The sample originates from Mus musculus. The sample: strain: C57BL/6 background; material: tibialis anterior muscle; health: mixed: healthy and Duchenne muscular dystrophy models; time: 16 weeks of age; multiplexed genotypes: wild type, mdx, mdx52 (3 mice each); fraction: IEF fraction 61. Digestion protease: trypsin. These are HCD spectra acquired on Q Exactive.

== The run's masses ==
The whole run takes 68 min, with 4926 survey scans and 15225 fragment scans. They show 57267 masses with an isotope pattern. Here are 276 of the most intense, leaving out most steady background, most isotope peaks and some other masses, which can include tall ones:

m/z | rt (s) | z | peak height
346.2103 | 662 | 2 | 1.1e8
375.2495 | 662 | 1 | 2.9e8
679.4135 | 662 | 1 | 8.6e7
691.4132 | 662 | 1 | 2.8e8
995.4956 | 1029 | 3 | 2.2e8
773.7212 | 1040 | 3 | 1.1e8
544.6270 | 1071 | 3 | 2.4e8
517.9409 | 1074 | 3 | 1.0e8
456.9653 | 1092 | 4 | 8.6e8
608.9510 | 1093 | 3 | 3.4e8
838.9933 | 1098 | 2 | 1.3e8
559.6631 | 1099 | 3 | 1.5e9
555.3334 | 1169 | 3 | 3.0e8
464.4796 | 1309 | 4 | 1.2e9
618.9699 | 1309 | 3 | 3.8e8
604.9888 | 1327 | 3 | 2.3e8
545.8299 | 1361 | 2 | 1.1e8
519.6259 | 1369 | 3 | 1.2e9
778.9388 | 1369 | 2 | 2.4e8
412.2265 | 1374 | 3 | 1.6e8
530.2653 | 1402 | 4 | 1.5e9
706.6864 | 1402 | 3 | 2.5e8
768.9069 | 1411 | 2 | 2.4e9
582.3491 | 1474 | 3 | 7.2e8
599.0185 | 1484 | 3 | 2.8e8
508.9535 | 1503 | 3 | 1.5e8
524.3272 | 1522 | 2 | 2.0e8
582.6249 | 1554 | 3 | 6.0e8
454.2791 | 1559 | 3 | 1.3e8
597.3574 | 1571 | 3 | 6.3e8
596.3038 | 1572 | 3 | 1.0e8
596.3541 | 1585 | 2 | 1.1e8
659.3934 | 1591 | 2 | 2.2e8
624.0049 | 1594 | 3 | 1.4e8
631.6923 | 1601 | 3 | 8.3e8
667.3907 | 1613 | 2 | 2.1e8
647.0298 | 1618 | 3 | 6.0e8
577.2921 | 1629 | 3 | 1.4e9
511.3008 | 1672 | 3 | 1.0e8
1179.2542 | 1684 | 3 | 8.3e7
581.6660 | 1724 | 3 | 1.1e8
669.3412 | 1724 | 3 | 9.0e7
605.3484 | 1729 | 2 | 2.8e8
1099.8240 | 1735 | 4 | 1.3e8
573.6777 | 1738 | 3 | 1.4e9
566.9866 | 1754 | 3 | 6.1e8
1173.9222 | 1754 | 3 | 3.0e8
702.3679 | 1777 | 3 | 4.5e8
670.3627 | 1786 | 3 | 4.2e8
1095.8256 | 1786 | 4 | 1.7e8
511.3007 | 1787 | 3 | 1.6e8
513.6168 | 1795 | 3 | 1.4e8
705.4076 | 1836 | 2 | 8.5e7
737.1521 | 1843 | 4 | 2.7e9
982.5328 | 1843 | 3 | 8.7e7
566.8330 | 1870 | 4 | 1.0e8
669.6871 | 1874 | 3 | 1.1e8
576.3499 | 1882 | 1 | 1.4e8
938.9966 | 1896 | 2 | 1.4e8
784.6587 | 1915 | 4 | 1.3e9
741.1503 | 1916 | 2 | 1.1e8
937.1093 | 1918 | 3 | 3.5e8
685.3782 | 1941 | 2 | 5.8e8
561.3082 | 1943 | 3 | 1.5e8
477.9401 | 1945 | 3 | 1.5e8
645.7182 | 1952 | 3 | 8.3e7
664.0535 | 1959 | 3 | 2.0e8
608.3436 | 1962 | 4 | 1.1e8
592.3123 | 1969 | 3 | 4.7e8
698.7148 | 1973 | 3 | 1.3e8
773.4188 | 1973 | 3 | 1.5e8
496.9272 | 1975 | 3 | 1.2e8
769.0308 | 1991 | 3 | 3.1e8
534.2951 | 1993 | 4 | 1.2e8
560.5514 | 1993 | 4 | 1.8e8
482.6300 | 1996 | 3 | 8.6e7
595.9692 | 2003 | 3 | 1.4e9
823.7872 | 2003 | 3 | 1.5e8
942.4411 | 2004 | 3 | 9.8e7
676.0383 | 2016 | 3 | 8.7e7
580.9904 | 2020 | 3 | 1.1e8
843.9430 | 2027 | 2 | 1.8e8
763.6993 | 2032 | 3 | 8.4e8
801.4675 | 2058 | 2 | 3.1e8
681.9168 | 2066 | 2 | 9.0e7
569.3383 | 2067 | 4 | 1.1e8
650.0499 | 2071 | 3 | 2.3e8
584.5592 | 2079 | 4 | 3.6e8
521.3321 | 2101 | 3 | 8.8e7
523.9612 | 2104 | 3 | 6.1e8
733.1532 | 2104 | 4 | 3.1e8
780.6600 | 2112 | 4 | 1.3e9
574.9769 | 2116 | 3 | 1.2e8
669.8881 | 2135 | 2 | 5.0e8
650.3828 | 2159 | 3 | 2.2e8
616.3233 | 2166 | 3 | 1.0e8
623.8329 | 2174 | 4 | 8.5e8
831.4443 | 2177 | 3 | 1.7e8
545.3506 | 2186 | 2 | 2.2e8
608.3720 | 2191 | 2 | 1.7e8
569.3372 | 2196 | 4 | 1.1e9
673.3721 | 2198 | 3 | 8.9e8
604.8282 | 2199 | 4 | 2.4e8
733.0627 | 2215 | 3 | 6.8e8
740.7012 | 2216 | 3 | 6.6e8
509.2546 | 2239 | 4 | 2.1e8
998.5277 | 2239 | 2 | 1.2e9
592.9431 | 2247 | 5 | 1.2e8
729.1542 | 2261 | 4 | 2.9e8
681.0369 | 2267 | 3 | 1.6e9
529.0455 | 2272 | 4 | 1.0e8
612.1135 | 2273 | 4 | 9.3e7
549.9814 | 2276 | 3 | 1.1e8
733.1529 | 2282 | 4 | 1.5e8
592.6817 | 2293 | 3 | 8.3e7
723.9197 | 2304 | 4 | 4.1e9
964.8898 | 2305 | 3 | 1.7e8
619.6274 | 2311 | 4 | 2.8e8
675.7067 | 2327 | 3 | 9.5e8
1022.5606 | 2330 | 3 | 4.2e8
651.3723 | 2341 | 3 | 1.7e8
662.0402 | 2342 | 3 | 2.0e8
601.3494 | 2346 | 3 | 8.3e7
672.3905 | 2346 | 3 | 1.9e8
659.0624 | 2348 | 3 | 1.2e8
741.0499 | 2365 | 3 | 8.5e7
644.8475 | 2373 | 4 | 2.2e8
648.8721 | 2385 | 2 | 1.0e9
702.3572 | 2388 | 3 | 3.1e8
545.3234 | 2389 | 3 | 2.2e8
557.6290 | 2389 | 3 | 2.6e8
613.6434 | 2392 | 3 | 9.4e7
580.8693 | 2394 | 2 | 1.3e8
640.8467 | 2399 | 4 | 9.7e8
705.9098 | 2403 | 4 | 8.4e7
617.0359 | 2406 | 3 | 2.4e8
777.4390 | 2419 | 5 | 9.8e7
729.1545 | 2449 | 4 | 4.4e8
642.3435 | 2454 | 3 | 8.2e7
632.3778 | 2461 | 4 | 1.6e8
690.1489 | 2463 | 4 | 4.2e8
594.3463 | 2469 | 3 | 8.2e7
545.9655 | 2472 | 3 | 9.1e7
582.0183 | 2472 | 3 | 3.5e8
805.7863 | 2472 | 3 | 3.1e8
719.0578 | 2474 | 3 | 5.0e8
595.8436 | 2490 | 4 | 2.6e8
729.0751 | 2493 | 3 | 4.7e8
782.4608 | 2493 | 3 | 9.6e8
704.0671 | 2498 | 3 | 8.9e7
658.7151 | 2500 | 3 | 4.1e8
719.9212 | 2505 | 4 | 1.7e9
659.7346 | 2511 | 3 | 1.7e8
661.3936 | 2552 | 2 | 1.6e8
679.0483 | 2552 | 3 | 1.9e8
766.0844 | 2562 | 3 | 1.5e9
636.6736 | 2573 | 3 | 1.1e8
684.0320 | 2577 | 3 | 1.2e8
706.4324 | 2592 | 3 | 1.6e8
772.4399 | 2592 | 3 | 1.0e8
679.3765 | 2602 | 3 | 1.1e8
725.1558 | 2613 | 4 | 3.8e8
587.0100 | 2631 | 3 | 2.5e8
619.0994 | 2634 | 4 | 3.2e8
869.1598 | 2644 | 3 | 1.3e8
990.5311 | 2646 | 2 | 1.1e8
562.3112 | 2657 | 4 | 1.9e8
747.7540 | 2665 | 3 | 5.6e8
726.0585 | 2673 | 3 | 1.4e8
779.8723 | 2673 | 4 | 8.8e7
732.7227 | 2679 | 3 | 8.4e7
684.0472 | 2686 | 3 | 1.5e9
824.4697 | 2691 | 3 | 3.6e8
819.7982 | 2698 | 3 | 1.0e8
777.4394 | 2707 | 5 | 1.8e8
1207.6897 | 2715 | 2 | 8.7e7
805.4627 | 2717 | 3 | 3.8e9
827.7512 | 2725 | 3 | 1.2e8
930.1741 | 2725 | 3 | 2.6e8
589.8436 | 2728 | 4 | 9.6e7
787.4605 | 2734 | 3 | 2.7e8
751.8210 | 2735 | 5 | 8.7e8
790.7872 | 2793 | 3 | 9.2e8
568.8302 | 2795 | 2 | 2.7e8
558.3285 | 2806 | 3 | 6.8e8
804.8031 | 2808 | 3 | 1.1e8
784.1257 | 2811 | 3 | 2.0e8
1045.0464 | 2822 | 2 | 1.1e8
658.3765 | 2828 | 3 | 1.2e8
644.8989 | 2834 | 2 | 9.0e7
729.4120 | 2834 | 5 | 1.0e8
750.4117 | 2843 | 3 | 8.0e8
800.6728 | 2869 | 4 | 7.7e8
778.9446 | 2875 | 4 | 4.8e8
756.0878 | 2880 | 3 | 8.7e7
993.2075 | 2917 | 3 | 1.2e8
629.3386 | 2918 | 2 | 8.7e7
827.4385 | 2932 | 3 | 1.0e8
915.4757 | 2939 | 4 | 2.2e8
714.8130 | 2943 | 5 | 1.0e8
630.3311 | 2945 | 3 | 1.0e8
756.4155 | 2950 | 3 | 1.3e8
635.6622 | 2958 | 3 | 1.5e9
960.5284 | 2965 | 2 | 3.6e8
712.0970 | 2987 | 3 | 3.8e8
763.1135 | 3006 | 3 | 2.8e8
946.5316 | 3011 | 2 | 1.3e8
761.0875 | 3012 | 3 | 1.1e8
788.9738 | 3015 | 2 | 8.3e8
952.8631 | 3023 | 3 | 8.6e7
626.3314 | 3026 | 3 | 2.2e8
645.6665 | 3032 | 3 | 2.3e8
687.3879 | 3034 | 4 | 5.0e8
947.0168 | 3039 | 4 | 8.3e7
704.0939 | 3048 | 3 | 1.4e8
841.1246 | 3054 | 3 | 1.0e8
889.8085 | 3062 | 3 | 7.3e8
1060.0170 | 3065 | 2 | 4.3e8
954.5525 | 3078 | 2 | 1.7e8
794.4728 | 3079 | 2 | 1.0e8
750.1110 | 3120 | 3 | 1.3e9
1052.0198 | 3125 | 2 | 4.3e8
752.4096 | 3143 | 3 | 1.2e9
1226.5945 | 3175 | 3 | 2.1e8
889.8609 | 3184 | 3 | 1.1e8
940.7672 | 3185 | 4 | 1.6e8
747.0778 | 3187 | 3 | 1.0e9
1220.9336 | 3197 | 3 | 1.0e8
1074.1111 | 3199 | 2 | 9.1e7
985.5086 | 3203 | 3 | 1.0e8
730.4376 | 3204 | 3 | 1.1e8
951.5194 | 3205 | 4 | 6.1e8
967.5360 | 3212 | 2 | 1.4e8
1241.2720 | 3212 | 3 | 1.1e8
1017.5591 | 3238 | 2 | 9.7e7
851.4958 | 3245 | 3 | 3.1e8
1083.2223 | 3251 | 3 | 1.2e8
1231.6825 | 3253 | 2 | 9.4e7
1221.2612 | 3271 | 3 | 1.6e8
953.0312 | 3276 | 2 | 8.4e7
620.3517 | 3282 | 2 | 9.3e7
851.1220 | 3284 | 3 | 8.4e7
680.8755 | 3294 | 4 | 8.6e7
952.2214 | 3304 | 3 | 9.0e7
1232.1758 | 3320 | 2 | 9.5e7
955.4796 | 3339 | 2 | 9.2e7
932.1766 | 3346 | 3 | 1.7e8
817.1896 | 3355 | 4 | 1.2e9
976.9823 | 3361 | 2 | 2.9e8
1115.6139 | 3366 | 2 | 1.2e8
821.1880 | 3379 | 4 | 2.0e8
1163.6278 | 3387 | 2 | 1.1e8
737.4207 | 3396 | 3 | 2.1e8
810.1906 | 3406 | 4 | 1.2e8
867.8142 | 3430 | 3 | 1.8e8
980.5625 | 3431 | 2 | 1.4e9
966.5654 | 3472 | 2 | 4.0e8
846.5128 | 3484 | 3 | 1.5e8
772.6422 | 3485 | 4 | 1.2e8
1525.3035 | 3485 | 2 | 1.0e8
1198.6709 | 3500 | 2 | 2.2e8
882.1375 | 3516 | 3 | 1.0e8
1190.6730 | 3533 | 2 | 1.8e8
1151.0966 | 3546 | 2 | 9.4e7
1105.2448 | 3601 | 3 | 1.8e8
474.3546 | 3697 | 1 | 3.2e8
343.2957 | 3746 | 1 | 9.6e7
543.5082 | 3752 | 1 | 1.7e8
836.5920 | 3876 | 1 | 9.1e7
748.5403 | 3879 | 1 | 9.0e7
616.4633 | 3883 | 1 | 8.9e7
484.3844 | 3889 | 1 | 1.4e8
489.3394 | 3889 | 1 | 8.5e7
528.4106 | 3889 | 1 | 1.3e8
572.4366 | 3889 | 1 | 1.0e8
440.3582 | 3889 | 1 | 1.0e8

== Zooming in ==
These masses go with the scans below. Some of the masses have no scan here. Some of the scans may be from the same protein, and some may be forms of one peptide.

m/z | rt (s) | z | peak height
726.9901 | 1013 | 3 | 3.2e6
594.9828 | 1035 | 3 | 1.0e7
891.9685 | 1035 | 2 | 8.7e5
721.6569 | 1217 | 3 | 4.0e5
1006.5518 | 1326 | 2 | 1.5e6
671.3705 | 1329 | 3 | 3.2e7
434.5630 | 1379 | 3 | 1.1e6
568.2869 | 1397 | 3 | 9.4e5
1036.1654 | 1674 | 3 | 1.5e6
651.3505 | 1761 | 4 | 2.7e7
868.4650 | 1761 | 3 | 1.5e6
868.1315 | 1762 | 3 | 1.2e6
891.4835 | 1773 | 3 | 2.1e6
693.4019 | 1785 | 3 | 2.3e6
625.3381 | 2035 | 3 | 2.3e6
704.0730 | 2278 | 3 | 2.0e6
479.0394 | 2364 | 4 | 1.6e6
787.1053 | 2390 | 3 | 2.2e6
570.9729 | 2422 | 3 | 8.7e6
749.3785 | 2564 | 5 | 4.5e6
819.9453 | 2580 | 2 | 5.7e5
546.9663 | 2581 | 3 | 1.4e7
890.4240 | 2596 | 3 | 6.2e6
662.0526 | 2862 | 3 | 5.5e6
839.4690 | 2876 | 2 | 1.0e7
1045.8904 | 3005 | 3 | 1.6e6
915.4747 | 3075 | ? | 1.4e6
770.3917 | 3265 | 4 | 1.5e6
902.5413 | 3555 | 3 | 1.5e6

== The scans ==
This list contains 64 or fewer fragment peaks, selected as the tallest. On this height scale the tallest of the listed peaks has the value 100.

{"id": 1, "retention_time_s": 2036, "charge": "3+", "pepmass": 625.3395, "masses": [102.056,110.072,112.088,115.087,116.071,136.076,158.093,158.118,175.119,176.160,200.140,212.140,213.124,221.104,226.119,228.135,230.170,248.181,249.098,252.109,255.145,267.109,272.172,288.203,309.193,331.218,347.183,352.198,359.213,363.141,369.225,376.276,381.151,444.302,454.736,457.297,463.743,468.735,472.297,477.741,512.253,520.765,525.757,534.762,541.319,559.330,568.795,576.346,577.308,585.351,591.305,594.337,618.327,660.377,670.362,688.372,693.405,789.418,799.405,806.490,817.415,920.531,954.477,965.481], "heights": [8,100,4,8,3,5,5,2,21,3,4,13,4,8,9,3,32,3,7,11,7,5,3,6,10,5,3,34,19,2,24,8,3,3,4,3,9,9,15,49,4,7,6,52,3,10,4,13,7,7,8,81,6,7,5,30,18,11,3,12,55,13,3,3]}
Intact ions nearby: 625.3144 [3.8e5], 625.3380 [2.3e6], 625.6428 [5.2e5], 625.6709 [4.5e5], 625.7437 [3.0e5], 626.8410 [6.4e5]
Peptide candidates: {"(+229.16)-EISEEHNLVPQPPR": "confident, 99%"}
Peak annotations: {"110.072": "imm(H)", "594.337": "y5", "817.415": "b5", "534.762": "b7++", "477.741": "b6++", "352.198": "y3-NH3", "230.170": "intact tag", "688.372": "b4", "369.225": "y3", "175.119": "y1", "359.213": "b1", "693.405": "y6", "472.297": "b2", "920.531": "y8", "806.490": "y7", "789.418": "a5", "252.109": "internal-HN", "559.330": "b3", "226.119": "internal-PQ", "468.735": "b6-H2O++", "591.305": "b8++", "102.056": "imm(E)", "249.098": "internal-EH-H2O", "660.377": "a4", "255.145": "y2-NH3", "577.308": "y5-NH3", "525.757": "b7-H2O++", "267.109": "internal-EH", "331.218": "a1", "158.093": "y1-NH3", "670.362": "b4-H2O", "112.088": "imm(R-NH3)", "200.140": "internal-NL-CO", "541.319": "b3-H2O", "272.172": "y2", "954.477": "b6", "444.302": "a2", "228.135": "internal-NL", "799.405": "b5-H2O", "381.151": "internal-EHN", "363.141": "internal-EHN-H2O"}

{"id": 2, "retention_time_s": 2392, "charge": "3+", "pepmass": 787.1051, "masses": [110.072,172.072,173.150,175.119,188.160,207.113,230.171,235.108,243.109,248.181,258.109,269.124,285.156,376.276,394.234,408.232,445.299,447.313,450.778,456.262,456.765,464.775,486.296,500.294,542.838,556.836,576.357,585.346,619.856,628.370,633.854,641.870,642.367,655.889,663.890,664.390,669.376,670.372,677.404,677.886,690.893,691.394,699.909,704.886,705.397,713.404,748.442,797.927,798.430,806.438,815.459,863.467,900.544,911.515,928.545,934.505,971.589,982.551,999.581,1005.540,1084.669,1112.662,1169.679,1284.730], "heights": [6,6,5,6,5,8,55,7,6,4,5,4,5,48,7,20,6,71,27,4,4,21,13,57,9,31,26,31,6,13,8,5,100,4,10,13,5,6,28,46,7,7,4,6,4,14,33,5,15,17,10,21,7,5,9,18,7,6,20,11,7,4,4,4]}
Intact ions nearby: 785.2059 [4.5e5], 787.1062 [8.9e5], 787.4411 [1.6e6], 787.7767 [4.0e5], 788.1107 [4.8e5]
Peptide candidates: {"(+229.16)-TREAQLALGNAAADATEAK(+229.16)": "confident, 99%"}
Peak annotations: {"642.367": "b10++", "447.313": "y2", "500.294": "b7++", "230.171": "intact tag", "376.276": "y1", "677.886": "b11++", "748.442": "y5", "556.836": "b8++", "585.346": "b9++", "677.404": "y4", "576.357": "y3", "863.467": "y6", "464.775": "b6++", "408.232": "b5++", "999.581": "b7", "934.505": "y7", "806.438": "b14++", "798.430": "b5-NH3", "713.404": "b12++", "1005.540": "y8", "815.459": "b5", "928.545": "b6", "633.854": "b10-NH3++", "900.544": "a6", "971.589": "a7", "1084.669": "a8", "704.886": "b12-NH3++", "243.109": "internal-GNA", "172.072": "internal-GN", "982.551": "b7-NH3", "670.372": "b4-NH3", "258.109": "internal-AAD", "797.927": "b14-NH3++", "285.156": "internal-LGN", "911.515": "b6-NH3", "1112.662": "b8", "1169.679": "b9", "456.765": "b6-NH3++ isotope", "456.262": "b6-NH3++"}

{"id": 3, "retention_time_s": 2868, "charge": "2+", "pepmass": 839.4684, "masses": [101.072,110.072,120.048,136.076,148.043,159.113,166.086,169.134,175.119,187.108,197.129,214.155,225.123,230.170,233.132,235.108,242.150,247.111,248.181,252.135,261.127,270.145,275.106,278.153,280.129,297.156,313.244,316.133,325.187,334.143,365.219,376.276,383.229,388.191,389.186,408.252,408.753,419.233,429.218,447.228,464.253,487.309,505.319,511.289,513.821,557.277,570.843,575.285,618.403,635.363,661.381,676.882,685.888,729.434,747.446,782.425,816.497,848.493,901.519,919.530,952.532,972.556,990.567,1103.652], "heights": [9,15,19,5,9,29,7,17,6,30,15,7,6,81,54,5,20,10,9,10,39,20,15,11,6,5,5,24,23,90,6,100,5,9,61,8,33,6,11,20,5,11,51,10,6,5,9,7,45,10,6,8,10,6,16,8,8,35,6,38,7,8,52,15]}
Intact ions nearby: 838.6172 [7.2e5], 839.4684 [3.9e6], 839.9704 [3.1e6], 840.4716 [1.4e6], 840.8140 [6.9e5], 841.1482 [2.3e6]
Peptide candidates: {"SVM(+15.99)LQIAATELEK(+229.16)": "confident, 99%"}
Peak annotations: {"376.276": "y1", "334.143": "b3", "230.170": "intact tag", "389.186": "internal-M(+15.99)LQ", "233.132": "internal-M(+15.99)L-CO", "990.567": "y7", "505.319": "y2", "618.403": "y3", "261.127": "internal-M(+15.99)L", "919.530": "y6", "848.493": "y5", "187.108": "b2", "159.113": "a2", "316.133": "b3-H2O", "242.150": "internal-LQ", "447.228": "b4", "270.145": "b3-CH4SO", "747.446": "y4", "1103.652": "y8", "487.309": "y2-H2O", "429.218": "b4-H2O", "247.111": "internal-VM(+15.99)", "511.289": "b5-CH4SO", "101.072": "imm(Q)", "972.556": "y7-H2O", "575.285": "b5", "214.155": "internal-LQ-CO", "729.434": "y4-H2O", "419.233": "a4", "901.519": "y6-H2O", "383.229": "b4-CH4SO", "557.277": "b5-H2O"}

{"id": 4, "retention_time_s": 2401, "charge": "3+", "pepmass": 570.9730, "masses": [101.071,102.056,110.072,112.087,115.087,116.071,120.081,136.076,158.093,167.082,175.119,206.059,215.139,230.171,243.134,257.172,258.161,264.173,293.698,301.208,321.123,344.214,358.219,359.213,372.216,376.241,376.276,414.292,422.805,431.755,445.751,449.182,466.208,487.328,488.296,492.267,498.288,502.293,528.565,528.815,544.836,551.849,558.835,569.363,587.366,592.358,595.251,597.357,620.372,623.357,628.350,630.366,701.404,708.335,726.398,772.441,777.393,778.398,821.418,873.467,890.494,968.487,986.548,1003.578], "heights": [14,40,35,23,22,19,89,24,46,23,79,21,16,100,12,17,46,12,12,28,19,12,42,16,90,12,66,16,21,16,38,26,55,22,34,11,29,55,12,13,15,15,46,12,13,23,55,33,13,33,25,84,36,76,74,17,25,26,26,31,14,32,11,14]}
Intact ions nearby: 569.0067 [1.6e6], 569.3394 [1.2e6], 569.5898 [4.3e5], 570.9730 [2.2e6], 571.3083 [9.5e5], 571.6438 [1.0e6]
Peptide candidates: {"(+229.16)-ERVEFILEQM(+31.99)R": "probable, 90%"}
Peak annotations: {"230.171": "intact tag", "372.216": "b4++", "120.081": "imm(F)", "175.119": "y1", "708.335": "y5", "726.398": "b4-NH3", "595.251": "y4", "502.293": "b6++", "466.208": "y3", "558.835": "b7++", "258.161": "b2++", "158.093": "y1-NH3", "102.056": "imm(E)", "445.751": "b5++", "623.357": "b8++", "597.357": "b3-NH3", "968.487": "y7", "873.467": "b5-NH3", "498.288": "b2-NH3", "821.418": "y6", "449.182": "y3-NH3", "112.087": "imm(R-NH3)", "321.123": "y2-NH3", "215.139": "internal-LE-CO", "359.213": "b1", "1003.578": "b6", "101.071": "imm(Q)", "890.494": "b5", "243.134": "internal-LE", "986.548": "b6-NH3"}

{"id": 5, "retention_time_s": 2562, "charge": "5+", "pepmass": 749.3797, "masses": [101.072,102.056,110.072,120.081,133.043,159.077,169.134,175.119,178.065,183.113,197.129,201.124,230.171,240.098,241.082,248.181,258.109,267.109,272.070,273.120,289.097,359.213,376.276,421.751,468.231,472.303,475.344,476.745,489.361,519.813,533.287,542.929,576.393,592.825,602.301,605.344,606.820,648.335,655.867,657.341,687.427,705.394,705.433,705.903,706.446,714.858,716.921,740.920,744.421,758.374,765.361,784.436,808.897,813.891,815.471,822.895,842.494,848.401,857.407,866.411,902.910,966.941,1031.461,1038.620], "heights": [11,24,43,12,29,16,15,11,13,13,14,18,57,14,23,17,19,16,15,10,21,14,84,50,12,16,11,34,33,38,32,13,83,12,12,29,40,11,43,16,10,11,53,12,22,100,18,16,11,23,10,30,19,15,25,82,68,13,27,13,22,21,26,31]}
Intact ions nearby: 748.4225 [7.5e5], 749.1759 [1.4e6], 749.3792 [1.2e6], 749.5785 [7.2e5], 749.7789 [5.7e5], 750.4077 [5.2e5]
Peptide candidates: {"(+229.16)-EHGRNELFTDSEC(+57.02)QEISAVTGNPVHESLK(+229.16) isolated at M+1": "confident, 99%"}
Peak annotations: {"714.858": "b10++", "376.276": "y1", "576.393": "y3", "822.895": "b12++", "842.494": "y5", "230.171": "intact tag", "705.433": "y4", "421.751": "y5++", "655.867": "y10++", "110.072": "imm(H)", "606.820": "b8++", "519.813": "y7++", "476.745": "b6++", "489.361": "y2", "533.287": "b7++", "1038.620": "y7", "784.436": "y13++", "133.043": "imm(C(cam))", "605.344": "y9++", "1031.461": "b15++", "102.056": "imm(E)", "758.374": "b11++", "902.910": "b13++", "289.097": "internal-C(+57.02)Q", "966.941": "b14++", "258.109": "internal-QE", "201.124": "internal-IS", "657.341": "b9++", "267.109": "internal-HE", "159.077": "internal-SA", "740.920": "y12++", "813.891": "b12-H2O++", "169.134": "internal-PV-CO", "197.129": "internal-PV", "359.213": "b1", "240.098": "internal-QE-H2O", "183.113": "internal-IS-H2O", "120.081": "imm(F)", "468.231": "b6-NH3++", "101.072": "imm(Q)", "648.335": "b9-H2O++", "687.427": "y4-H2O", "273.120": "internal-TGN"}

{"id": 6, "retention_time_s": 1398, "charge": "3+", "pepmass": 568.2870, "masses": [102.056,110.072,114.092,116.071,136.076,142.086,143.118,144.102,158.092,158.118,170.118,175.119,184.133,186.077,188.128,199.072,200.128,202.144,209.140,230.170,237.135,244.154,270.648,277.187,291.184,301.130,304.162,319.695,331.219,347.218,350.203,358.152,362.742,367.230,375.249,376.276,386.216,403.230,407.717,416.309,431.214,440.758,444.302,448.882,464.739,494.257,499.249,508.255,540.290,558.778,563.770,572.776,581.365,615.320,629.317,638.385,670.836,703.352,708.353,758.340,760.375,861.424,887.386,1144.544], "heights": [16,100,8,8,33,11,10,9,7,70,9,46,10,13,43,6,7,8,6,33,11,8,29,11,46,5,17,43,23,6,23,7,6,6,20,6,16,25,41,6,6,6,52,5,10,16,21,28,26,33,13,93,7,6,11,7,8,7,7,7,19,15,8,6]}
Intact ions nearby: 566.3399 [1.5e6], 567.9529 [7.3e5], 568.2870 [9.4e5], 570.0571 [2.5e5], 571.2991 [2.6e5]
Peptide candidates: {"(+229.16)-TLHGLEQEDM(+15.99)QR isolated at M+1": "probable, 95%"}
Peak annotations: {"110.072": "imm(H)", "444.302": "b2", "291.184": "b3++", "175.119": "y1", "319.695": "b4++", "230.170": "intact tag", "331.219": "b1", "386.216": "y3-CH4SO", "102.056": "imm(E)", "887.386": "y7-CH4SO", "158.092": "y1-NH3", "638.385": "b4", "581.365": "b3", "758.340": "y6-CH4SO", "367.230": "b5-H2O++", "440.758": "b6++", "416.309": "a2"}

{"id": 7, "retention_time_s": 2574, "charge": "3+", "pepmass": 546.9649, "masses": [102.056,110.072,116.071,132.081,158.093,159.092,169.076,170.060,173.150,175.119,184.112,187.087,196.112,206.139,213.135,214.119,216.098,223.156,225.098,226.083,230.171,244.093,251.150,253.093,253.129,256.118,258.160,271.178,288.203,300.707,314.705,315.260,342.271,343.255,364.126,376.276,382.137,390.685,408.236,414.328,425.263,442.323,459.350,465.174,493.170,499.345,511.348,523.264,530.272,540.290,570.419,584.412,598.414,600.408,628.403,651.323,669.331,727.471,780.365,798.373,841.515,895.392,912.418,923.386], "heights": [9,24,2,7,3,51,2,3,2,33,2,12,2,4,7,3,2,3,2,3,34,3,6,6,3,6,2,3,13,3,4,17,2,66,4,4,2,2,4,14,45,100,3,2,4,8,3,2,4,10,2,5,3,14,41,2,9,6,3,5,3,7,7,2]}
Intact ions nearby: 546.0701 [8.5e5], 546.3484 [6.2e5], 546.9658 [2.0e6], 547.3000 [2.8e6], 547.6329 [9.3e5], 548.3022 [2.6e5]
Peptide candidates: {"(+229.16)-LVWVNEEDHLR": "confident, 99%"}
Peak annotations: {"442.323": "b2", "343.255": "b1", "159.092": "imm(W)", "425.263": "y3", "628.403": "b3", "230.171": "intact tag", "175.119": "y1", "110.072": "imm(H)", "315.260": "a1", "600.408": "a3", "414.328": "a2", "288.203": "y2", "540.290": "y4", "669.331": "y5", "102.056": "imm(E)", "895.392": "y7-NH3", "213.135": "y3++", "912.418": "y7", "253.093": "internal-DH", "727.471": "b4", "251.150": "internal-HL", "798.373": "y6", "408.236": "y3-NH3", "364.126": "internal-EDH-H2O", "226.083": "internal-NE-H2O", "158.093": "y1-NH3", "780.365": "y6-H2O", "244.093": "internal-NE", "223.156": "internal-HL-CO", "841.515": "b5", "214.119": "internal-VN", "271.178": "y2-NH3", "390.685": "y6-H2O++", "651.323": "y5-H2O", "216.098": "internal-NE-CO", "225.098": "internal-DH-CO", "382.137": "internal-EDH", "523.264": "y4-NH3"}

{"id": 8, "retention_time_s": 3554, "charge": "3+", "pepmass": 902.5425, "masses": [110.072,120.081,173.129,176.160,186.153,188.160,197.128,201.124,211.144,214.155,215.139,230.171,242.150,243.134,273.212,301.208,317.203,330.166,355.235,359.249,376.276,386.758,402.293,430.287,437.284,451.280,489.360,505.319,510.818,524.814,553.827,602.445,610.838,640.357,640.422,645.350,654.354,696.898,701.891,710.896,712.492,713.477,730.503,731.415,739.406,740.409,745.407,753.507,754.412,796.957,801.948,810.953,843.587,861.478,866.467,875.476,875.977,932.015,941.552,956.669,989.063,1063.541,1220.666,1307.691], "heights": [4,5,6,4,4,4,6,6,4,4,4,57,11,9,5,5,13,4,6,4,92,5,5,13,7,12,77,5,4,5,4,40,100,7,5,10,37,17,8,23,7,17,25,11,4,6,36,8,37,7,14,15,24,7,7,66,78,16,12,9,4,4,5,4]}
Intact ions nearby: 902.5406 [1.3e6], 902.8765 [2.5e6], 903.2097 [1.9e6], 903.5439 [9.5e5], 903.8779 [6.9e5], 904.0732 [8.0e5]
Peptide candidates: {"(+229.16)-ANK(+229.16)EFGDSLSLEILQIIK(+229.16)": "confident, 99%"}
Peak annotations: {"610.838": "b7++", "376.276": "y1", "875.977": "b12++ isotope", "489.360": "y2", "875.476": "b12++", "230.171": "intact tag", "602.445": "y3", "654.354": "b8++", "754.412": "b10++", "745.407": "b10-H2O++", "730.503": "y4", "843.587": "y5", "710.896": "b9++", "713.477": "y4-NH3", "932.015": "b13++", "810.953": "b11++", "801.948": "b11-H2O++", "451.280": "b4++", "242.150": "internal-LQ", "645.350": "b8-H2O++", "956.669": "y6", "243.134": "internal-LE", "701.891": "b9-H2O++", "712.492": "y4-H2O", "866.467": "b12-H2O++", "173.129": "internal-SL-CO", "201.124": "internal-SL", "355.235": "internal-ILQ", "273.212": "a1", "301.208": "b1", "120.081": "imm(F)", "1220.666": "b7", "524.814": "b5++", "386.758": "b3++", "214.155": "internal-LQ-CO", "330.166": "internal-SLE", "1307.691": "b8", "215.139": "internal-LE-CO", "359.249": "y1-NH3"}

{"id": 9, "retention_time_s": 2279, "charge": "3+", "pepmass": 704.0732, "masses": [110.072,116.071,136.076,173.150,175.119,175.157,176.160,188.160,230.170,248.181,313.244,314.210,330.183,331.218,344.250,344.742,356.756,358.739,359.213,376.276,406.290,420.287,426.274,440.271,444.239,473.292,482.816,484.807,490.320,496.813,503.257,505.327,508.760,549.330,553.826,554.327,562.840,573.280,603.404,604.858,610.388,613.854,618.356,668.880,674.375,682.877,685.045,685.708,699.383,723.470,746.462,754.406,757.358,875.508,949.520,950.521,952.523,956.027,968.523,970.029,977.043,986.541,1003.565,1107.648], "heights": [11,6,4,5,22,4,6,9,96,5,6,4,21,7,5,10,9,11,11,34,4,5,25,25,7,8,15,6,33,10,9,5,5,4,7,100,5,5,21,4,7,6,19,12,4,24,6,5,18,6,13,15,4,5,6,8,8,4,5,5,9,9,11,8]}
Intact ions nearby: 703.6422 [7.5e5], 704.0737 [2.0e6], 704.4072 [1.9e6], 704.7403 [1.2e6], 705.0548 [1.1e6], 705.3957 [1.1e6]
Peptide candidates: {"(+229.16)-EK(+229.16)YIDQEE(+14.02)LNK(+229.16)": "probable, 90%"}
Peak annotations: {"554.327": "b5++", "230.170": "intact tag", "376.276": "y1", "490.320": "y2", "440.271": "b3++", "682.877": "b7++", "603.404": "y3", "618.356": "b6++", "754.406": "b8++", "746.462": "y4", "359.213": "b1", "1003.565": "y6", "358.739": "b2++", "496.813": "b4++", "986.541": "y6-NH3", "1107.648": "b5", "473.292": "y2-NH3", "331.218": "a1", "875.508": "y5", "136.076": "imm(Y)"}

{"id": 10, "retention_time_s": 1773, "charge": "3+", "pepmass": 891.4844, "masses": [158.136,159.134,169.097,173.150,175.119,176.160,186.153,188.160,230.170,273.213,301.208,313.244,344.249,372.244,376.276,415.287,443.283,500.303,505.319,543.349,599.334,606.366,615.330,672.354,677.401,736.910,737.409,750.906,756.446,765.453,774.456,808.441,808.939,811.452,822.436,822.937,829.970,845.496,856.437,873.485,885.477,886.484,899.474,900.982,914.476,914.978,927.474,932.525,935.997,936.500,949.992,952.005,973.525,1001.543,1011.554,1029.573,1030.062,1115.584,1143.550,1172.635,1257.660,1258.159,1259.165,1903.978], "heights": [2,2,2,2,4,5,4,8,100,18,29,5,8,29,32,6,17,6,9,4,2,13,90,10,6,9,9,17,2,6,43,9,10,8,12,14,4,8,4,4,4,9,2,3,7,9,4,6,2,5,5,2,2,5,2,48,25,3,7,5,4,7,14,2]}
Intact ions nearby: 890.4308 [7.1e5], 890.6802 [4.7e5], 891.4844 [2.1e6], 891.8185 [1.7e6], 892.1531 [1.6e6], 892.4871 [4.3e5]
Peptide candidates: {"(+229.16)-AAAGDGPSASEK(+229.16)E(+14.02)PSAPATEK(+229.16)": "probable, 90%"}
Peak annotations: {"230.170": "intact tag", "615.330": "b5", "1029.573": "y8", "774.456": "y5", "376.276": "y1", "372.244": "b2", "301.208": "b1", "273.213": "a1", "750.906": "b12++", "443.283": "b3", "822.937": "b13++ isotope", "606.366": "y3", "822.436": "b13++", "672.354": "b6", "505.319": "y2", "914.978": "b15++ isotope", "344.249": "a2", "845.496": "y6", "1143.550": "b11", "914.476": "b15++", "677.401": "y4", "500.303": "b4", "415.287": "a3", "932.525": "y7", "765.453": "y10++", "1172.635": "y9", "949.992": "b16++", "885.477": "precursor-H2O+++", "829.970": "y11++", "873.485": "y12++", "927.474": "b9", "856.437": "b8", "1115.584": "y18++", "899.474": "a9", "169.097": "internal-AP", "756.446": "y5-H2O"}

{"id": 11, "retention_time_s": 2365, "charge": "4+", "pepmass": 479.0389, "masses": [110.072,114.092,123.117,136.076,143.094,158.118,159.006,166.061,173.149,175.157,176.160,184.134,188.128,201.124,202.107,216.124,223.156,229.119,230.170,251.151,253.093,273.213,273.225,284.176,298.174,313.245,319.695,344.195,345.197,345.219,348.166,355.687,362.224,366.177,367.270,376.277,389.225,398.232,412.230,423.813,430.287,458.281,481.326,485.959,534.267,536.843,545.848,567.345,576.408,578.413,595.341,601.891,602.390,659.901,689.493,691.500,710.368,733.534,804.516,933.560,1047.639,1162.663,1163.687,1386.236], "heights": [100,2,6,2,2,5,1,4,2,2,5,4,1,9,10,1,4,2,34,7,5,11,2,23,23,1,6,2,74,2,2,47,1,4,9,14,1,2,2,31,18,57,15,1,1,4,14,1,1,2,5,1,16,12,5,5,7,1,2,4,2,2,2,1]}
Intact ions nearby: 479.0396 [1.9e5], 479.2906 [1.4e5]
Peptide candidates: {"(+229.16)-DIHN(+0.98)LEDIK(+229.16)K(+229.16)": "confident, 99%"}
Peak annotations: {"110.072": "imm(H)", "345.197": "b1", "458.281": "b2", "355.687": "b4++", "230.170": "intact tag", "423.813": "y3++", "298.174": "b3++", "430.287": "a2", "602.390": "y6++", "481.326": "y4++", "545.848": "y5++", "376.277": "y1", "659.901": "y7++", "201.124": "internal-N(+0.98)L-CO", "367.270": "y2++", "710.368": "b4", "251.151": "internal-IH", "253.093": "internal-HN(+0.98)", "595.341": "b3", "536.843": "y5-H2O++", "223.156": "internal-IH-CO", "366.177": "internal-IHN(+0.98)", "412.230": "b5++", "229.119": "internal-N(+0.98)L", "733.534": "y2", "485.959": "y8+++", "534.267": "b7++", "567.345": "a3"}

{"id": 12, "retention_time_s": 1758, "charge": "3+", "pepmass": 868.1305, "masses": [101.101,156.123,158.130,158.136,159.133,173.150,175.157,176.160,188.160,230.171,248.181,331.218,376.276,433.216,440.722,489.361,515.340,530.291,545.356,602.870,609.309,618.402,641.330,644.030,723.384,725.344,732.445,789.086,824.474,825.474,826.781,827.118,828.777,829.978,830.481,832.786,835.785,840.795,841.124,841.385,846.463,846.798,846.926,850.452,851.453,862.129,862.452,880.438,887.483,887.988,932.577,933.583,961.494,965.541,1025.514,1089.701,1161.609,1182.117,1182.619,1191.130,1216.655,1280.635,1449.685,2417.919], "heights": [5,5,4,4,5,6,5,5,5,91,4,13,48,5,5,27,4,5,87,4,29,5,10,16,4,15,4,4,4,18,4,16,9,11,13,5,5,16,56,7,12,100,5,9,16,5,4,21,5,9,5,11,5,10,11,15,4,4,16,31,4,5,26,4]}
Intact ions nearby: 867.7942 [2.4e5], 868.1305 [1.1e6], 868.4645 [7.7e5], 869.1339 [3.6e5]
Peptide candidates: {"(+229.16)-TYDRDNSGM(+15.99)IDK(+229.16)NELK(+229.16)": "confident, 99%"}
Peak annotations: {"846.798": "precursor-CH4SO+++", "230.171": "intact tag", "545.356": "y5++", "376.276": "y1", "609.309": "b3", "489.361": "y2", "1449.685": "b11-CH4SO", "880.438": "b5", "1089.701": "y5", "331.218": "b1", "440.722": "b5++", "862.129": "precursor-H2O+++", "618.402": "y3", "862.452": "precursor-NH3+++", "602.870": "y6++", "732.445": "y4"}

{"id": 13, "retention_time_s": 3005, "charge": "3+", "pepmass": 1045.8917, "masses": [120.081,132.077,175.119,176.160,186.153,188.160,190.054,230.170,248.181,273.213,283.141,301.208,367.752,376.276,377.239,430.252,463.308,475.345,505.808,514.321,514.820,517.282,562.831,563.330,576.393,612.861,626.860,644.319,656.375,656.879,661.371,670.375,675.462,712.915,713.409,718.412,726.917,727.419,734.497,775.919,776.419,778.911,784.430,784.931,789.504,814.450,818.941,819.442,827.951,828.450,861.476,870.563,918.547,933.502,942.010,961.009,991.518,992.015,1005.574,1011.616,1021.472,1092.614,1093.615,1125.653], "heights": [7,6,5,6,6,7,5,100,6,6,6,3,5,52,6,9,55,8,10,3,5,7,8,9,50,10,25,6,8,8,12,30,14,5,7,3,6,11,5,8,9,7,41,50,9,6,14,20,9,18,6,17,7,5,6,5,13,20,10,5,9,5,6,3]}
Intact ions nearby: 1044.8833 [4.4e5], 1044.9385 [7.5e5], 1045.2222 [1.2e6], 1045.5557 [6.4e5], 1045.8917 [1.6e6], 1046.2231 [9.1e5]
Peptide candidates: {"(+229.16)-FK(+229.16)FENQSLDSINC(+57.02)SSENVLSK(+229.16) isolated at M+2": "confident, 98%"}
Peak annotations: {"230.170": "intact tag", "463.308": "y2", "376.276": "y1", "784.931": "b9++ isotope", "576.393": "y3", "784.430": "b9++", "670.375": "b7++", "626.860": "b6++", "819.442": "b10-NH3++", "828.450": "b10++ isotope", "675.462": "y4", "818.941": "b10-H2O++", "661.371": "b7-H2O++", "727.419": "b8++ isotope", "505.808": "b4++", "1005.574": "y7", "827.951": "b10++", "789.504": "y5", "776.419": "b9-NH3++ isotope", "563.330": "b5++ isotope", "562.831": "b5++", "775.919": "b9-NH3++", "120.081": "imm(F)", "918.547": "y6", "1093.615": "y8 isotope", "377.239": "b1", "726.917": "b8++", "1092.614": "y8", "734.497": "b2", "367.752": "b2++"}

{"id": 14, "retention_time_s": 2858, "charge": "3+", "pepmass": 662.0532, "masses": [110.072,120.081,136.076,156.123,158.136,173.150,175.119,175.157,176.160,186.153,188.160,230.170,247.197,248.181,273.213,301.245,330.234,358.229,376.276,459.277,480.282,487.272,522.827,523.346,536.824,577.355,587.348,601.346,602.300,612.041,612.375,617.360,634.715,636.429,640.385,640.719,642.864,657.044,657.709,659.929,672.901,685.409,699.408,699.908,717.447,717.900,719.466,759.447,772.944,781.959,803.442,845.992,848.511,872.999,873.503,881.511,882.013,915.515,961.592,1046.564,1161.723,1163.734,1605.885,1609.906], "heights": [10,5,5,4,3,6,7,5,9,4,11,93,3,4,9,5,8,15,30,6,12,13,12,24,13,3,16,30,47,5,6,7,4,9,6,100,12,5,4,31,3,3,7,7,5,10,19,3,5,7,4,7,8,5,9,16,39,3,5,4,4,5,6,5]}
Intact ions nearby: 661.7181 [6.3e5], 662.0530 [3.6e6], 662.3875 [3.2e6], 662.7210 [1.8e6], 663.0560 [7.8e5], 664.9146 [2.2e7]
Peptide candidates: {"(+229.16)-QEDK(+229.16)LEM(+15.99)LFK(+229.16)": "confident, 99%"}
Peak annotations: {"640.719": "precursor-CH4SO+++", "230.170": "intact tag", "602.300": "b3", "376.276": "y1", "601.346": "b6++", "523.346": "y2", "719.466": "y4-CH4SO", "358.229": "b1", "487.272": "b2", "536.824": "b5++", "480.282": "b4++", "636.429": "y3", "848.511": "y5-CH4SO", "330.234": "a1", "459.277": "a2", "120.081": "imm(F)", "961.592": "y6-CH4SO", "1609.906": "y9-NH3"}

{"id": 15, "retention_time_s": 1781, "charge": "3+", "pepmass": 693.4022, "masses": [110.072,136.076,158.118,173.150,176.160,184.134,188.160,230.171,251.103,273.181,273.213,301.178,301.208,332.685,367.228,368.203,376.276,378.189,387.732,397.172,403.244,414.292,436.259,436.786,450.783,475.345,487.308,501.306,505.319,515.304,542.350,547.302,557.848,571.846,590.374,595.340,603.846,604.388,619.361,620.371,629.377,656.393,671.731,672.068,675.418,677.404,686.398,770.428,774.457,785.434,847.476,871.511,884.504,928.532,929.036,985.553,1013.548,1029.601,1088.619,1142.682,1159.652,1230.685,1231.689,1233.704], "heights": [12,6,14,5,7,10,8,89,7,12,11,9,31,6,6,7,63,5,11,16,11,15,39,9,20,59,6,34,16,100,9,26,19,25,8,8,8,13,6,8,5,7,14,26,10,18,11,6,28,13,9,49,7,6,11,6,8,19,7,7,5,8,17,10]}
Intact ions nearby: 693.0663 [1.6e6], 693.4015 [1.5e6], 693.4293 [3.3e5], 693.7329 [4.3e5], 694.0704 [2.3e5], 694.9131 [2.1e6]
Peptide candidates: {"(+229.16)-M(+15.99)TK(+229.16)EEIPPSDVK(+229.16) isolated at M+1": "confident, 99%"}
Peak annotations: {"230.171": "intact tag", "376.276": "y1", "475.345": "y2", "871.511": "y6", "436.259": "y6++", "774.457": "y5", "547.302": "b5++", "672.068": "precursor-CH4SO+++ isotope", "1029.601": "b5-CH4SO", "677.404": "y4", "397.172": "internal-PPSD", "671.731": "precursor-CH4SO+++", "387.732": "y5++", "590.374": "y3", "603.846": "b6++", "1142.682": "b6-CH4SO"}

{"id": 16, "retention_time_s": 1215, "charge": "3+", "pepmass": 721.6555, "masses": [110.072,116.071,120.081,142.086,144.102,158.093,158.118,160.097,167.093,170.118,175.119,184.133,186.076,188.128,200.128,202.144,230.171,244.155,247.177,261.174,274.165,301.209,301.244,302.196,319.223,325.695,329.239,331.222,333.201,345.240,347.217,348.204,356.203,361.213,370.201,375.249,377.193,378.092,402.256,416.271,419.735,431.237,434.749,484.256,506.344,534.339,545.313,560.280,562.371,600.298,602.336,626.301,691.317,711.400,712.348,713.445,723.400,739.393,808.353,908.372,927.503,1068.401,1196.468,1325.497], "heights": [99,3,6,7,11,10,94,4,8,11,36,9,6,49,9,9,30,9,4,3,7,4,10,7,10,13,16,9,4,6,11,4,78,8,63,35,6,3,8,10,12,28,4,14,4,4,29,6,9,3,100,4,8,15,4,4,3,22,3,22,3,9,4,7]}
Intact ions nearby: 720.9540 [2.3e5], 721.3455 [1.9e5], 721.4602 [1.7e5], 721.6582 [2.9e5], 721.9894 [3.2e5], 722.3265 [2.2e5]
Peptide candidates: {"(+229.16)-VSEGHVEQC(+57.02)GC(+57.02)MEGQAR": "confident, 99%"}
Peak annotations: {"602.336": "b4", "110.072": "imm(H)", "356.203": "y3-H2O", "370.201": "b5++", "175.119": "y1", "230.171": "intact tag", "545.313": "b3", "431.237": "y4", "908.372": "y8", "739.393": "b5", "329.239": "b1", "711.400": "a5", "484.256": "b7++", "419.735": "b6++", "301.244": "a1", "416.271": "b2", "158.093": "y1-NH3", "1068.401": "y9", "691.317": "y6", "1325.497": "y11", "560.280": "y5", "1196.468": "y10", "378.092": "internal-C(+57.02)GC(+57.02)"}

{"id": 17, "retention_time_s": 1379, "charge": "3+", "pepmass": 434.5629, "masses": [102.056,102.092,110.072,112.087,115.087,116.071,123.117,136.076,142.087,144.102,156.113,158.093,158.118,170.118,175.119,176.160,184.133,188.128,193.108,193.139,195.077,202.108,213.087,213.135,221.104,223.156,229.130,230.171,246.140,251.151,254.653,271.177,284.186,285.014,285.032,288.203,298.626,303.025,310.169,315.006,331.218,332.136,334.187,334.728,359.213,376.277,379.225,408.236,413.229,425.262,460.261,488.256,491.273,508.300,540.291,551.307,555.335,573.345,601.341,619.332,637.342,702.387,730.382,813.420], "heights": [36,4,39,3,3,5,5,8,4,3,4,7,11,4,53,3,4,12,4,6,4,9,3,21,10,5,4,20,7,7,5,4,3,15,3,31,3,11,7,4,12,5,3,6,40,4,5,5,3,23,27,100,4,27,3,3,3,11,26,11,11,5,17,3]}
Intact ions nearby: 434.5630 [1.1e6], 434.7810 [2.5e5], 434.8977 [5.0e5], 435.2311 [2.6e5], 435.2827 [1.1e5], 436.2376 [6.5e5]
Peptide candidates: {"(+229.16)-EEIEM(+15.99)HLR": "confident, 99%"}
Peak annotations: {"488.256": "b2", "175.119": "y1", "359.213": "b1", "110.072": "imm(H)", "102.056": "imm(E)", "288.203": "y2", "508.300": "y4-CH4SO", "460.261": "a2", "601.341": "b3", "425.262": "y3", "213.135": "y3++", "230.171": "intact tag", "730.382": "b4", "331.218": "a1", "637.342": "y5-CH4SO", "573.345": "a3", "251.151": "internal-HL", "158.093": "y1-NH3", "702.387": "a4", "223.156": "internal-HL-CO", "408.236": "y3-NH3", "271.177": "y2-NH3", "112.087": "imm(R-NH3)", "413.229": "precursor-CH4SO+++", "813.420": "b5-CH4SO"}

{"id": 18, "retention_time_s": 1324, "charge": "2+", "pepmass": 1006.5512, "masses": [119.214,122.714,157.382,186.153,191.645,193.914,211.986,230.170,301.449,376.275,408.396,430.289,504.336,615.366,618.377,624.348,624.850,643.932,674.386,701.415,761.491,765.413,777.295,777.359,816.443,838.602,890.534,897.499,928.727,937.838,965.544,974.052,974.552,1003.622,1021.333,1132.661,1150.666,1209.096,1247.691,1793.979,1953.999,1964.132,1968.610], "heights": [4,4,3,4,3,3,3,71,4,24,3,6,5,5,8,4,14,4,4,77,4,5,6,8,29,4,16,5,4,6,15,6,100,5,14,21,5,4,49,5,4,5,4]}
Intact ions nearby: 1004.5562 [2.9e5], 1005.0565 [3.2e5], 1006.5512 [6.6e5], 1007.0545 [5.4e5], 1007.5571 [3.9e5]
Peptide candidates: {"(+229.16)-SSK(+229.16)ELEDM(+15.99)NQK(+229.16)": "confident, 99%"}
Peak annotations: {"974.552": "precursor-CH4SO++", "701.415": "y4-CH4SO", "230.170": "intact tag", "1247.691": "b7", "816.443": "y5-CH4SO", "376.275": "y1", "1132.661": "b6", "890.534": "b4", "618.377": "y3", "765.413": "y4", "1003.622": "b5", "504.336": "y2", "761.491": "b3", "624.348": "b7++"}

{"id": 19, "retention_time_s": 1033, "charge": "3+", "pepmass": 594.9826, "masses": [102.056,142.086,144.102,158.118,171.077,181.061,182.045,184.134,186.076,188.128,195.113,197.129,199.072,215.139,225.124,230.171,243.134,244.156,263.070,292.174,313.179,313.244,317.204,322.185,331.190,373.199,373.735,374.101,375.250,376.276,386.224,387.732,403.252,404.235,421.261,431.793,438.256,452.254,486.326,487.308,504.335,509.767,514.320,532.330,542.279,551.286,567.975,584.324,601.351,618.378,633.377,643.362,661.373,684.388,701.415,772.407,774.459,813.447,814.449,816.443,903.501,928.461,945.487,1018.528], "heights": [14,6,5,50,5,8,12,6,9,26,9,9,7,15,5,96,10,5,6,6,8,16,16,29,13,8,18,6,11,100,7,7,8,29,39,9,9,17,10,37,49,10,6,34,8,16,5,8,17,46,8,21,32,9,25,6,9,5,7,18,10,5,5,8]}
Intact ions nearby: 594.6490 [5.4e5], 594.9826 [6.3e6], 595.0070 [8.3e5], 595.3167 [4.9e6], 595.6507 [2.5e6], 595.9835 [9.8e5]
Compared with scan 18, this peptide measures about 229.16 Da lighter. The peaks in common include scan 18's y1, y2 and y3. Shifted by that mass: scan 18's b3 to 532.330, b4 to 661.373, b5 to 774.459, b6 to 903.501, b7 to 1018.528.
Peptide candidates: {"SSK(+229.16)ELEDM(+15.99)NQK(+229.16)": "confident, 99%"}
Peak annotations: {"376.276": "y1", "230.171": "intact tag", "504.335": "y2", "618.378": "y3", "487.308": "y2-NH3", "532.330": "b3", "661.373": "b4", "322.185": "b4-H2O++", "701.415": "y4-CH4SO", "643.362": "b4-H2O", "816.443": "y5-CH4SO", "601.351": "y3-NH3", "452.254": "b6++", "215.139": "internal-EL-CO", "102.056": "imm(E)", "331.190": "b4++", "486.326": "y2-H2O", "509.767": "b7++", "243.134": "internal-EL", "903.501": "b6", "774.459": "b5", "1018.528": "b7", "633.377": "a4", "387.732": "b5++", "514.320": "b3-H2O", "263.070": "internal-DM(+15.99)", "225.124": "internal-EL-H2O", "945.487": "y6-CH4SO", "244.156": "y2-NH3++"}

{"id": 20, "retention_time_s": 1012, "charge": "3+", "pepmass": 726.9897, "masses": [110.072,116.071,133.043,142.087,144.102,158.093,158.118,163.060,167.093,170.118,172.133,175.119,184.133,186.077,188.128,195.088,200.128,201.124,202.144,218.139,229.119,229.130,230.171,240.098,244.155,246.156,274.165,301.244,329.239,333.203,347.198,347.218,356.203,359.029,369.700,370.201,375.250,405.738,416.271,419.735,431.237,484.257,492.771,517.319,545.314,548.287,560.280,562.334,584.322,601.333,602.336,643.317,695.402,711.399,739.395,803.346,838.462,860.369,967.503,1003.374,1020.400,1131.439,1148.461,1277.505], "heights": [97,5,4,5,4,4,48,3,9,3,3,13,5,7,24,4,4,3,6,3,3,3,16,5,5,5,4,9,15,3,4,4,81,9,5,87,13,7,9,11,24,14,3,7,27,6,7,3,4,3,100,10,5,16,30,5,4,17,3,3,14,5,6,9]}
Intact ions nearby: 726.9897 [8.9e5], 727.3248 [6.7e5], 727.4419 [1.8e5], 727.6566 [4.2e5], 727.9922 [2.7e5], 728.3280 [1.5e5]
Against scan 16, the neutral mass is about 16.00 Da heavier. Shared peaks include that scan's b4, b5, b5++, b6++, b7++, y1, y4 and y5.
Peptide candidates: {"(+229.16)-VSEGHVEQC(+57.02)GC(+57.02)M(+15.99)EGQAR": "confident, 99%"}
Peak annotations: {"602.336": "b4", "110.072": "imm(H)", "370.201": "b5++", "356.203": "y3-H2O", "739.395": "b5", "545.314": "b3", "431.237": "y4", "860.369": "y8-CH4SO", "711.399": "a5", "230.171": "intact tag", "329.239": "b1", "484.257": "b7++", "1020.400": "y9-CH4SO", "175.119": "y1", "419.735": "b6++", "643.317": "y6-CH4SO", "167.093": "internal-GH-CO", "416.271": "b2", "1277.505": "y11-CH4SO", "301.244": "a1", "560.280": "y5", "517.319": "a3", "548.287": "b8++", "1148.461": "y10-CH4SO", "803.346": "y7-CH4SO", "246.156": "y2", "133.043": "imm(C(cam))", "584.322": "b4-H2O", "195.088": "internal-GH", "838.462": "b6", "158.093": "y1-NH3", "229.130": "y2-NH3", "201.124": "internal-VE-CO", "229.119": "internal-VE", "967.503": "b7"}

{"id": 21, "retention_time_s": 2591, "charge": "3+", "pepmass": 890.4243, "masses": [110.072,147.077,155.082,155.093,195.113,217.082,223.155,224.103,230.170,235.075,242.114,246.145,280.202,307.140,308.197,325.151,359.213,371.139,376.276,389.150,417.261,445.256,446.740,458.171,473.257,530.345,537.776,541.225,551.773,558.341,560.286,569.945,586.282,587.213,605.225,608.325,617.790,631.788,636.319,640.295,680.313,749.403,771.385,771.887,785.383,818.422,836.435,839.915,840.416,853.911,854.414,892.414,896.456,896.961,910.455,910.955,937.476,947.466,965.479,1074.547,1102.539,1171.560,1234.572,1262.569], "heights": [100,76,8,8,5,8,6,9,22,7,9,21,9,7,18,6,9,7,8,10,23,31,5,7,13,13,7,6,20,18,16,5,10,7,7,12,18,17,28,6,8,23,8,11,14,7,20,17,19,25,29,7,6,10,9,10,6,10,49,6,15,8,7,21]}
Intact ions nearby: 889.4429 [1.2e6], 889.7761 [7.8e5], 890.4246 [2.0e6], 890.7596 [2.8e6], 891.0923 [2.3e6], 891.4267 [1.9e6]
Peptide candidates: {"(+229.16)-ENYLSEHC(+57.02)PPLHIP(+15.99)GSMSEVQ": "likely, 65%", "(+229.16)-ENYLSEHC(+57.02)PPLHIPGSM(+15.99)SEVQ": "unlikely, 35%"}
These differ only in where the modification sits.
Peak annotations (best match): {"110.072": "imm(H)", "147.077": "y1", "965.479": "b6", "445.256": "a2", "854.414": "b12++ isotope", "636.319": "b3", "853.911": "b12++", "749.403": "b4", "230.170": "intact tag", "246.145": "y2", "1262.569": "b8", "551.773": "b7++", "836.435": "b5", "558.341": "internal-PPLHI", "308.197": "internal-PPL", "631.788": "b8++", "1102.539": "b7", "785.383": "b11++", "473.257": "b2", "608.325": "a3", "910.955": "b13++ isotope", "947.466": "b6-H2O", "389.150": "internal-P(+15.99)GSM", "359.213": "b1", "910.455": "b13++", "217.082": "internal-SE", "680.313": "b9++", "818.422": "b5-H2O", "1234.572": "a8", "605.225": "internal-P(+15.99)GSMSE", "1074.547": "a7", "195.113": "internal-PP"}

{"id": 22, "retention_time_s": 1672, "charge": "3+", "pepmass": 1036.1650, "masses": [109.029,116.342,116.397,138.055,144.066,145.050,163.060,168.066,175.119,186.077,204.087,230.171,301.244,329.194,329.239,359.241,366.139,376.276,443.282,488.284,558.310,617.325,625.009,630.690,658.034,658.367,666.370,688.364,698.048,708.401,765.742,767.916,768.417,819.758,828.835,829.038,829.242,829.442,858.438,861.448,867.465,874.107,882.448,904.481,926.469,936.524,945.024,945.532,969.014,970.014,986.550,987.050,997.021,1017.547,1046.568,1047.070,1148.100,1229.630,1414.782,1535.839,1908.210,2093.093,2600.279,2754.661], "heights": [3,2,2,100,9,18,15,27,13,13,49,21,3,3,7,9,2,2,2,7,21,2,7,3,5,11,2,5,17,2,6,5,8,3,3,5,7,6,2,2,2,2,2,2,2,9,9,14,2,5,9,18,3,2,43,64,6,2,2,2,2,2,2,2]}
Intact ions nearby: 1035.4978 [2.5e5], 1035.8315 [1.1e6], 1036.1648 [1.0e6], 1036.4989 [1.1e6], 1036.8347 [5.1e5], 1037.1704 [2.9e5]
Peptide candidates: {"(+229.16)-VNDN(+1216.42)K(+229.16)TAAEEALR isolated at M+1": "probable, 90%"}
Peak annotations: {"138.055": "oxonium HexNAc fragment", "1047.070": "Y1++ isotope", "204.087": "oxonium HexNAc", "1046.568": "Y1++", "168.066": "oxonium HexNAc-2H2O", "558.310": "b3", "230.171": "intact tag", "698.048": "Y1+++", "945.532": "Y0++ isotope", "175.119": "y1", "186.077": "oxonium HexNAc-H2O", "144.066": "oxonium HexNAc fragment", "359.241": "y3", "945.024": "Y0++", "329.239": "b1", "488.284": "y4", "1148.100": "Y2++", "765.742": "Y2+++", "688.364": "y6", "819.758": "Y3+++", "301.244": "a1", "366.139": "oxonium HexHexNAc", "617.325": "y5", "443.282": "b2"}

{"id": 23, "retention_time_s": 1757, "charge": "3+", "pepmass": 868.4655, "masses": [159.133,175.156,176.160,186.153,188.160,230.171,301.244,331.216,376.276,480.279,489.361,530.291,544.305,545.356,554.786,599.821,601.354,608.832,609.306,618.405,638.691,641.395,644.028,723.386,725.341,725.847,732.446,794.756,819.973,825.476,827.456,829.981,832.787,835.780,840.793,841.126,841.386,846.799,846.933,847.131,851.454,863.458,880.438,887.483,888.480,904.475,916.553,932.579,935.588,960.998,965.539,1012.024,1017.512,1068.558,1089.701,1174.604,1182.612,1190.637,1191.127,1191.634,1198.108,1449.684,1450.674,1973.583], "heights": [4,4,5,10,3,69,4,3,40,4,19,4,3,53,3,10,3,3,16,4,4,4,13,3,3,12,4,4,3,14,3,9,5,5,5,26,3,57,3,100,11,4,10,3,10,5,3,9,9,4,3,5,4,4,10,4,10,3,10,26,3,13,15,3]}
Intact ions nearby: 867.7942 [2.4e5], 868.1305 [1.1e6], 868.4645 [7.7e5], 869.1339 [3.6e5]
Peptide candidates: {"(+229.16)-TYDRDNSGM(+15.99)IDK(+229.16)NELK(+229.16) isolated at M+1": "confident, 99%"}
Peak annotations: {"847.131": "precursor-CH4SO+++ isotope", "230.171": "intact tag", "846.799": "precursor-CH4SO+++", "545.356": "y5++", "376.276": "y1", "489.361": "y2", "609.306": "b3", "1449.684": "b11-CH4SO", "1089.701": "y5", "880.438": "b5", "732.446": "y4", "618.405": "y3", "601.354": "internal-K(+229.16)NE", "331.216": "b1"}

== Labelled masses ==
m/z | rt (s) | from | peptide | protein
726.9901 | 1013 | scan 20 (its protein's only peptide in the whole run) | (+229.16)-VSEGHVEQC(+57.02)GC(+57.02)M(+15.99)EGQAR | Hgfac (rests on one peptide)
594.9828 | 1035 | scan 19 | SSK(+229.16)ELEDM(+15.99)NQK(+229.16) | Tnni2
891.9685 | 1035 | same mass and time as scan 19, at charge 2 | SSK(+229.16)ELEDM(+15.99)NQK(+229.16) | Tnni2
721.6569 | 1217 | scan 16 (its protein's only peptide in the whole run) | (+229.16)-VSEGHVEQC(+57.02)GC(+57.02)MEGQAR | Hgfac (rests on one peptide)
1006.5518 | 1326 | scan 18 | (+229.16)-SSK(+229.16)ELEDM(+15.99)NQK(+229.16) | Tnni2
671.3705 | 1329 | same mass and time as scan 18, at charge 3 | (+229.16)-SSK(+229.16)ELEDM(+15.99)NQK(+229.16) | Tnni2
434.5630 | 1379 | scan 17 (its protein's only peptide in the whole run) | (+229.16)-EEIEM(+15.99)HLR | Csgalnact2 (rests on one peptide)
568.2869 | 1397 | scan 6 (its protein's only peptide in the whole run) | (+229.16)-TLHGLEQEDM(+15.99)QR isolated at M+1 | Evc2 (rests on one peptide)
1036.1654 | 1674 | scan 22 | (+229.16)-VNDN(+1216.42)K(+229.16)TAAEEALR isolated at M+1 | Lamc1
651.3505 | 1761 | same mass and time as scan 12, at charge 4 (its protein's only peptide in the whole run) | (+229.16)-TYDRDNSGM(+15.99)IDK(+229.16)NELK(+229.16) | Pdcd6 (rests on one peptide)
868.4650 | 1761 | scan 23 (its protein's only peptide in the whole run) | (+229.16)-TYDRDNSGM(+15.99)IDK(+229.16)NELK(+229.16) isolated at M+1 | Pdcd6 (rests on one peptide)
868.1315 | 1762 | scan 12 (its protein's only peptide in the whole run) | (+229.16)-TYDRDNSGM(+15.99)IDK(+229.16)NELK(+229.16) | Pdcd6 (rests on one peptide)
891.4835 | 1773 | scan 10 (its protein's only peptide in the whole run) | (+229.16)-AAAGDGPSASEK(+229.16)E(+14.02)PSAPATEK(+229.16) | Mylk2 (rests on one peptide)
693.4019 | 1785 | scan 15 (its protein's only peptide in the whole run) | (+229.16)-M(+15.99)TK(+229.16)EEIPPSDVK(+229.16) isolated at M+1 | Xirp2 (rests on one peptide)
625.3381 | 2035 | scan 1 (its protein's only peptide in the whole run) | (+229.16)-EISEEHNLVPQPPR | Pold2 (rests on one peptide)
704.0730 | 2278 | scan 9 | (+229.16)-EK(+229.16)YIDQEE(+14.02)LNK(+229.16) | Hsp90ab1 (or a close relative)
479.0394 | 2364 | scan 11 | (+229.16)-DIHN(+0.98)LEDIK(+229.16)K(+229.16) | Lamc1
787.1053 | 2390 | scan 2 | (+229.16)-TREAQLALGNAAADATEAK(+229.16) | Lamc1
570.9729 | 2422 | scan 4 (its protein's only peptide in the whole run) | (+229.16)-ERVEFILEQM(+31.99)R | Psmd12 (rests on one peptide)
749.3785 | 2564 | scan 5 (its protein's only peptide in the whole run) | (+229.16)-EHGRNELFTDSEC(+57.02)QEISAVTGNPVHESLK(+229.16) isolated at M+1 | Mlycd (rests on one peptide)
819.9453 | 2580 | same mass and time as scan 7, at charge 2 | (+229.16)-LVWVNEEDHLR | Ckm
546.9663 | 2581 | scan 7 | (+229.16)-LVWVNEEDHLR | Ckm
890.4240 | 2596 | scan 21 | (+229.16)-ENYLSEHC(+57.02)PPLHIP(+15.99)GSMSEVQ (site uncertain) | Tnni2
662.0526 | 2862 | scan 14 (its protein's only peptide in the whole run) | (+229.16)-QEDK(+229.16)LEM(+15.99)LFK(+229.16) | Sec24c (rests on one peptide)
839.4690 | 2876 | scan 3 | SVM(+15.99)LQIAATELEK(+229.16) | Tnni2
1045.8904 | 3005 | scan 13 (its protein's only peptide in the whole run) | (+229.16)-FK(+229.16)FENQSLDSINC(+57.02)SSENVLSK(+229.16) isolated at M+2 | Xirp2 (rests on one peptide)
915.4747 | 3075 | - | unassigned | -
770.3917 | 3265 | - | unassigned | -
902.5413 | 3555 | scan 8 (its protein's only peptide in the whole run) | (+229.16)-ANK(+229.16)EFGDSLSLEILQIIK(+229.16) | Srp68 (rests on one peptide)

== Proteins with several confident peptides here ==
- Scans 2, 11 and 22: 3 peptides of Laminin subunit gamma-1 (Lamc1, P02468). These scans cover residues 1375-1387, 1403-1421 and 1583-1592 of its 1607 residues.
- Scans 3, 18, 19 and 21: 3 peptides of Troponin I, fast skeletal muscle (Tnni2, P13412). These scans cover residues 20-32, 42-62 and 89-99 of its 182 residues.
- Scans 13 and 15: 2 peptides of Xin actin-binding repeat-containing protein 2 (Xirp2, Q4U4S6). These scans cover residues 974-994 and 1283-1294 of its 3784 residues.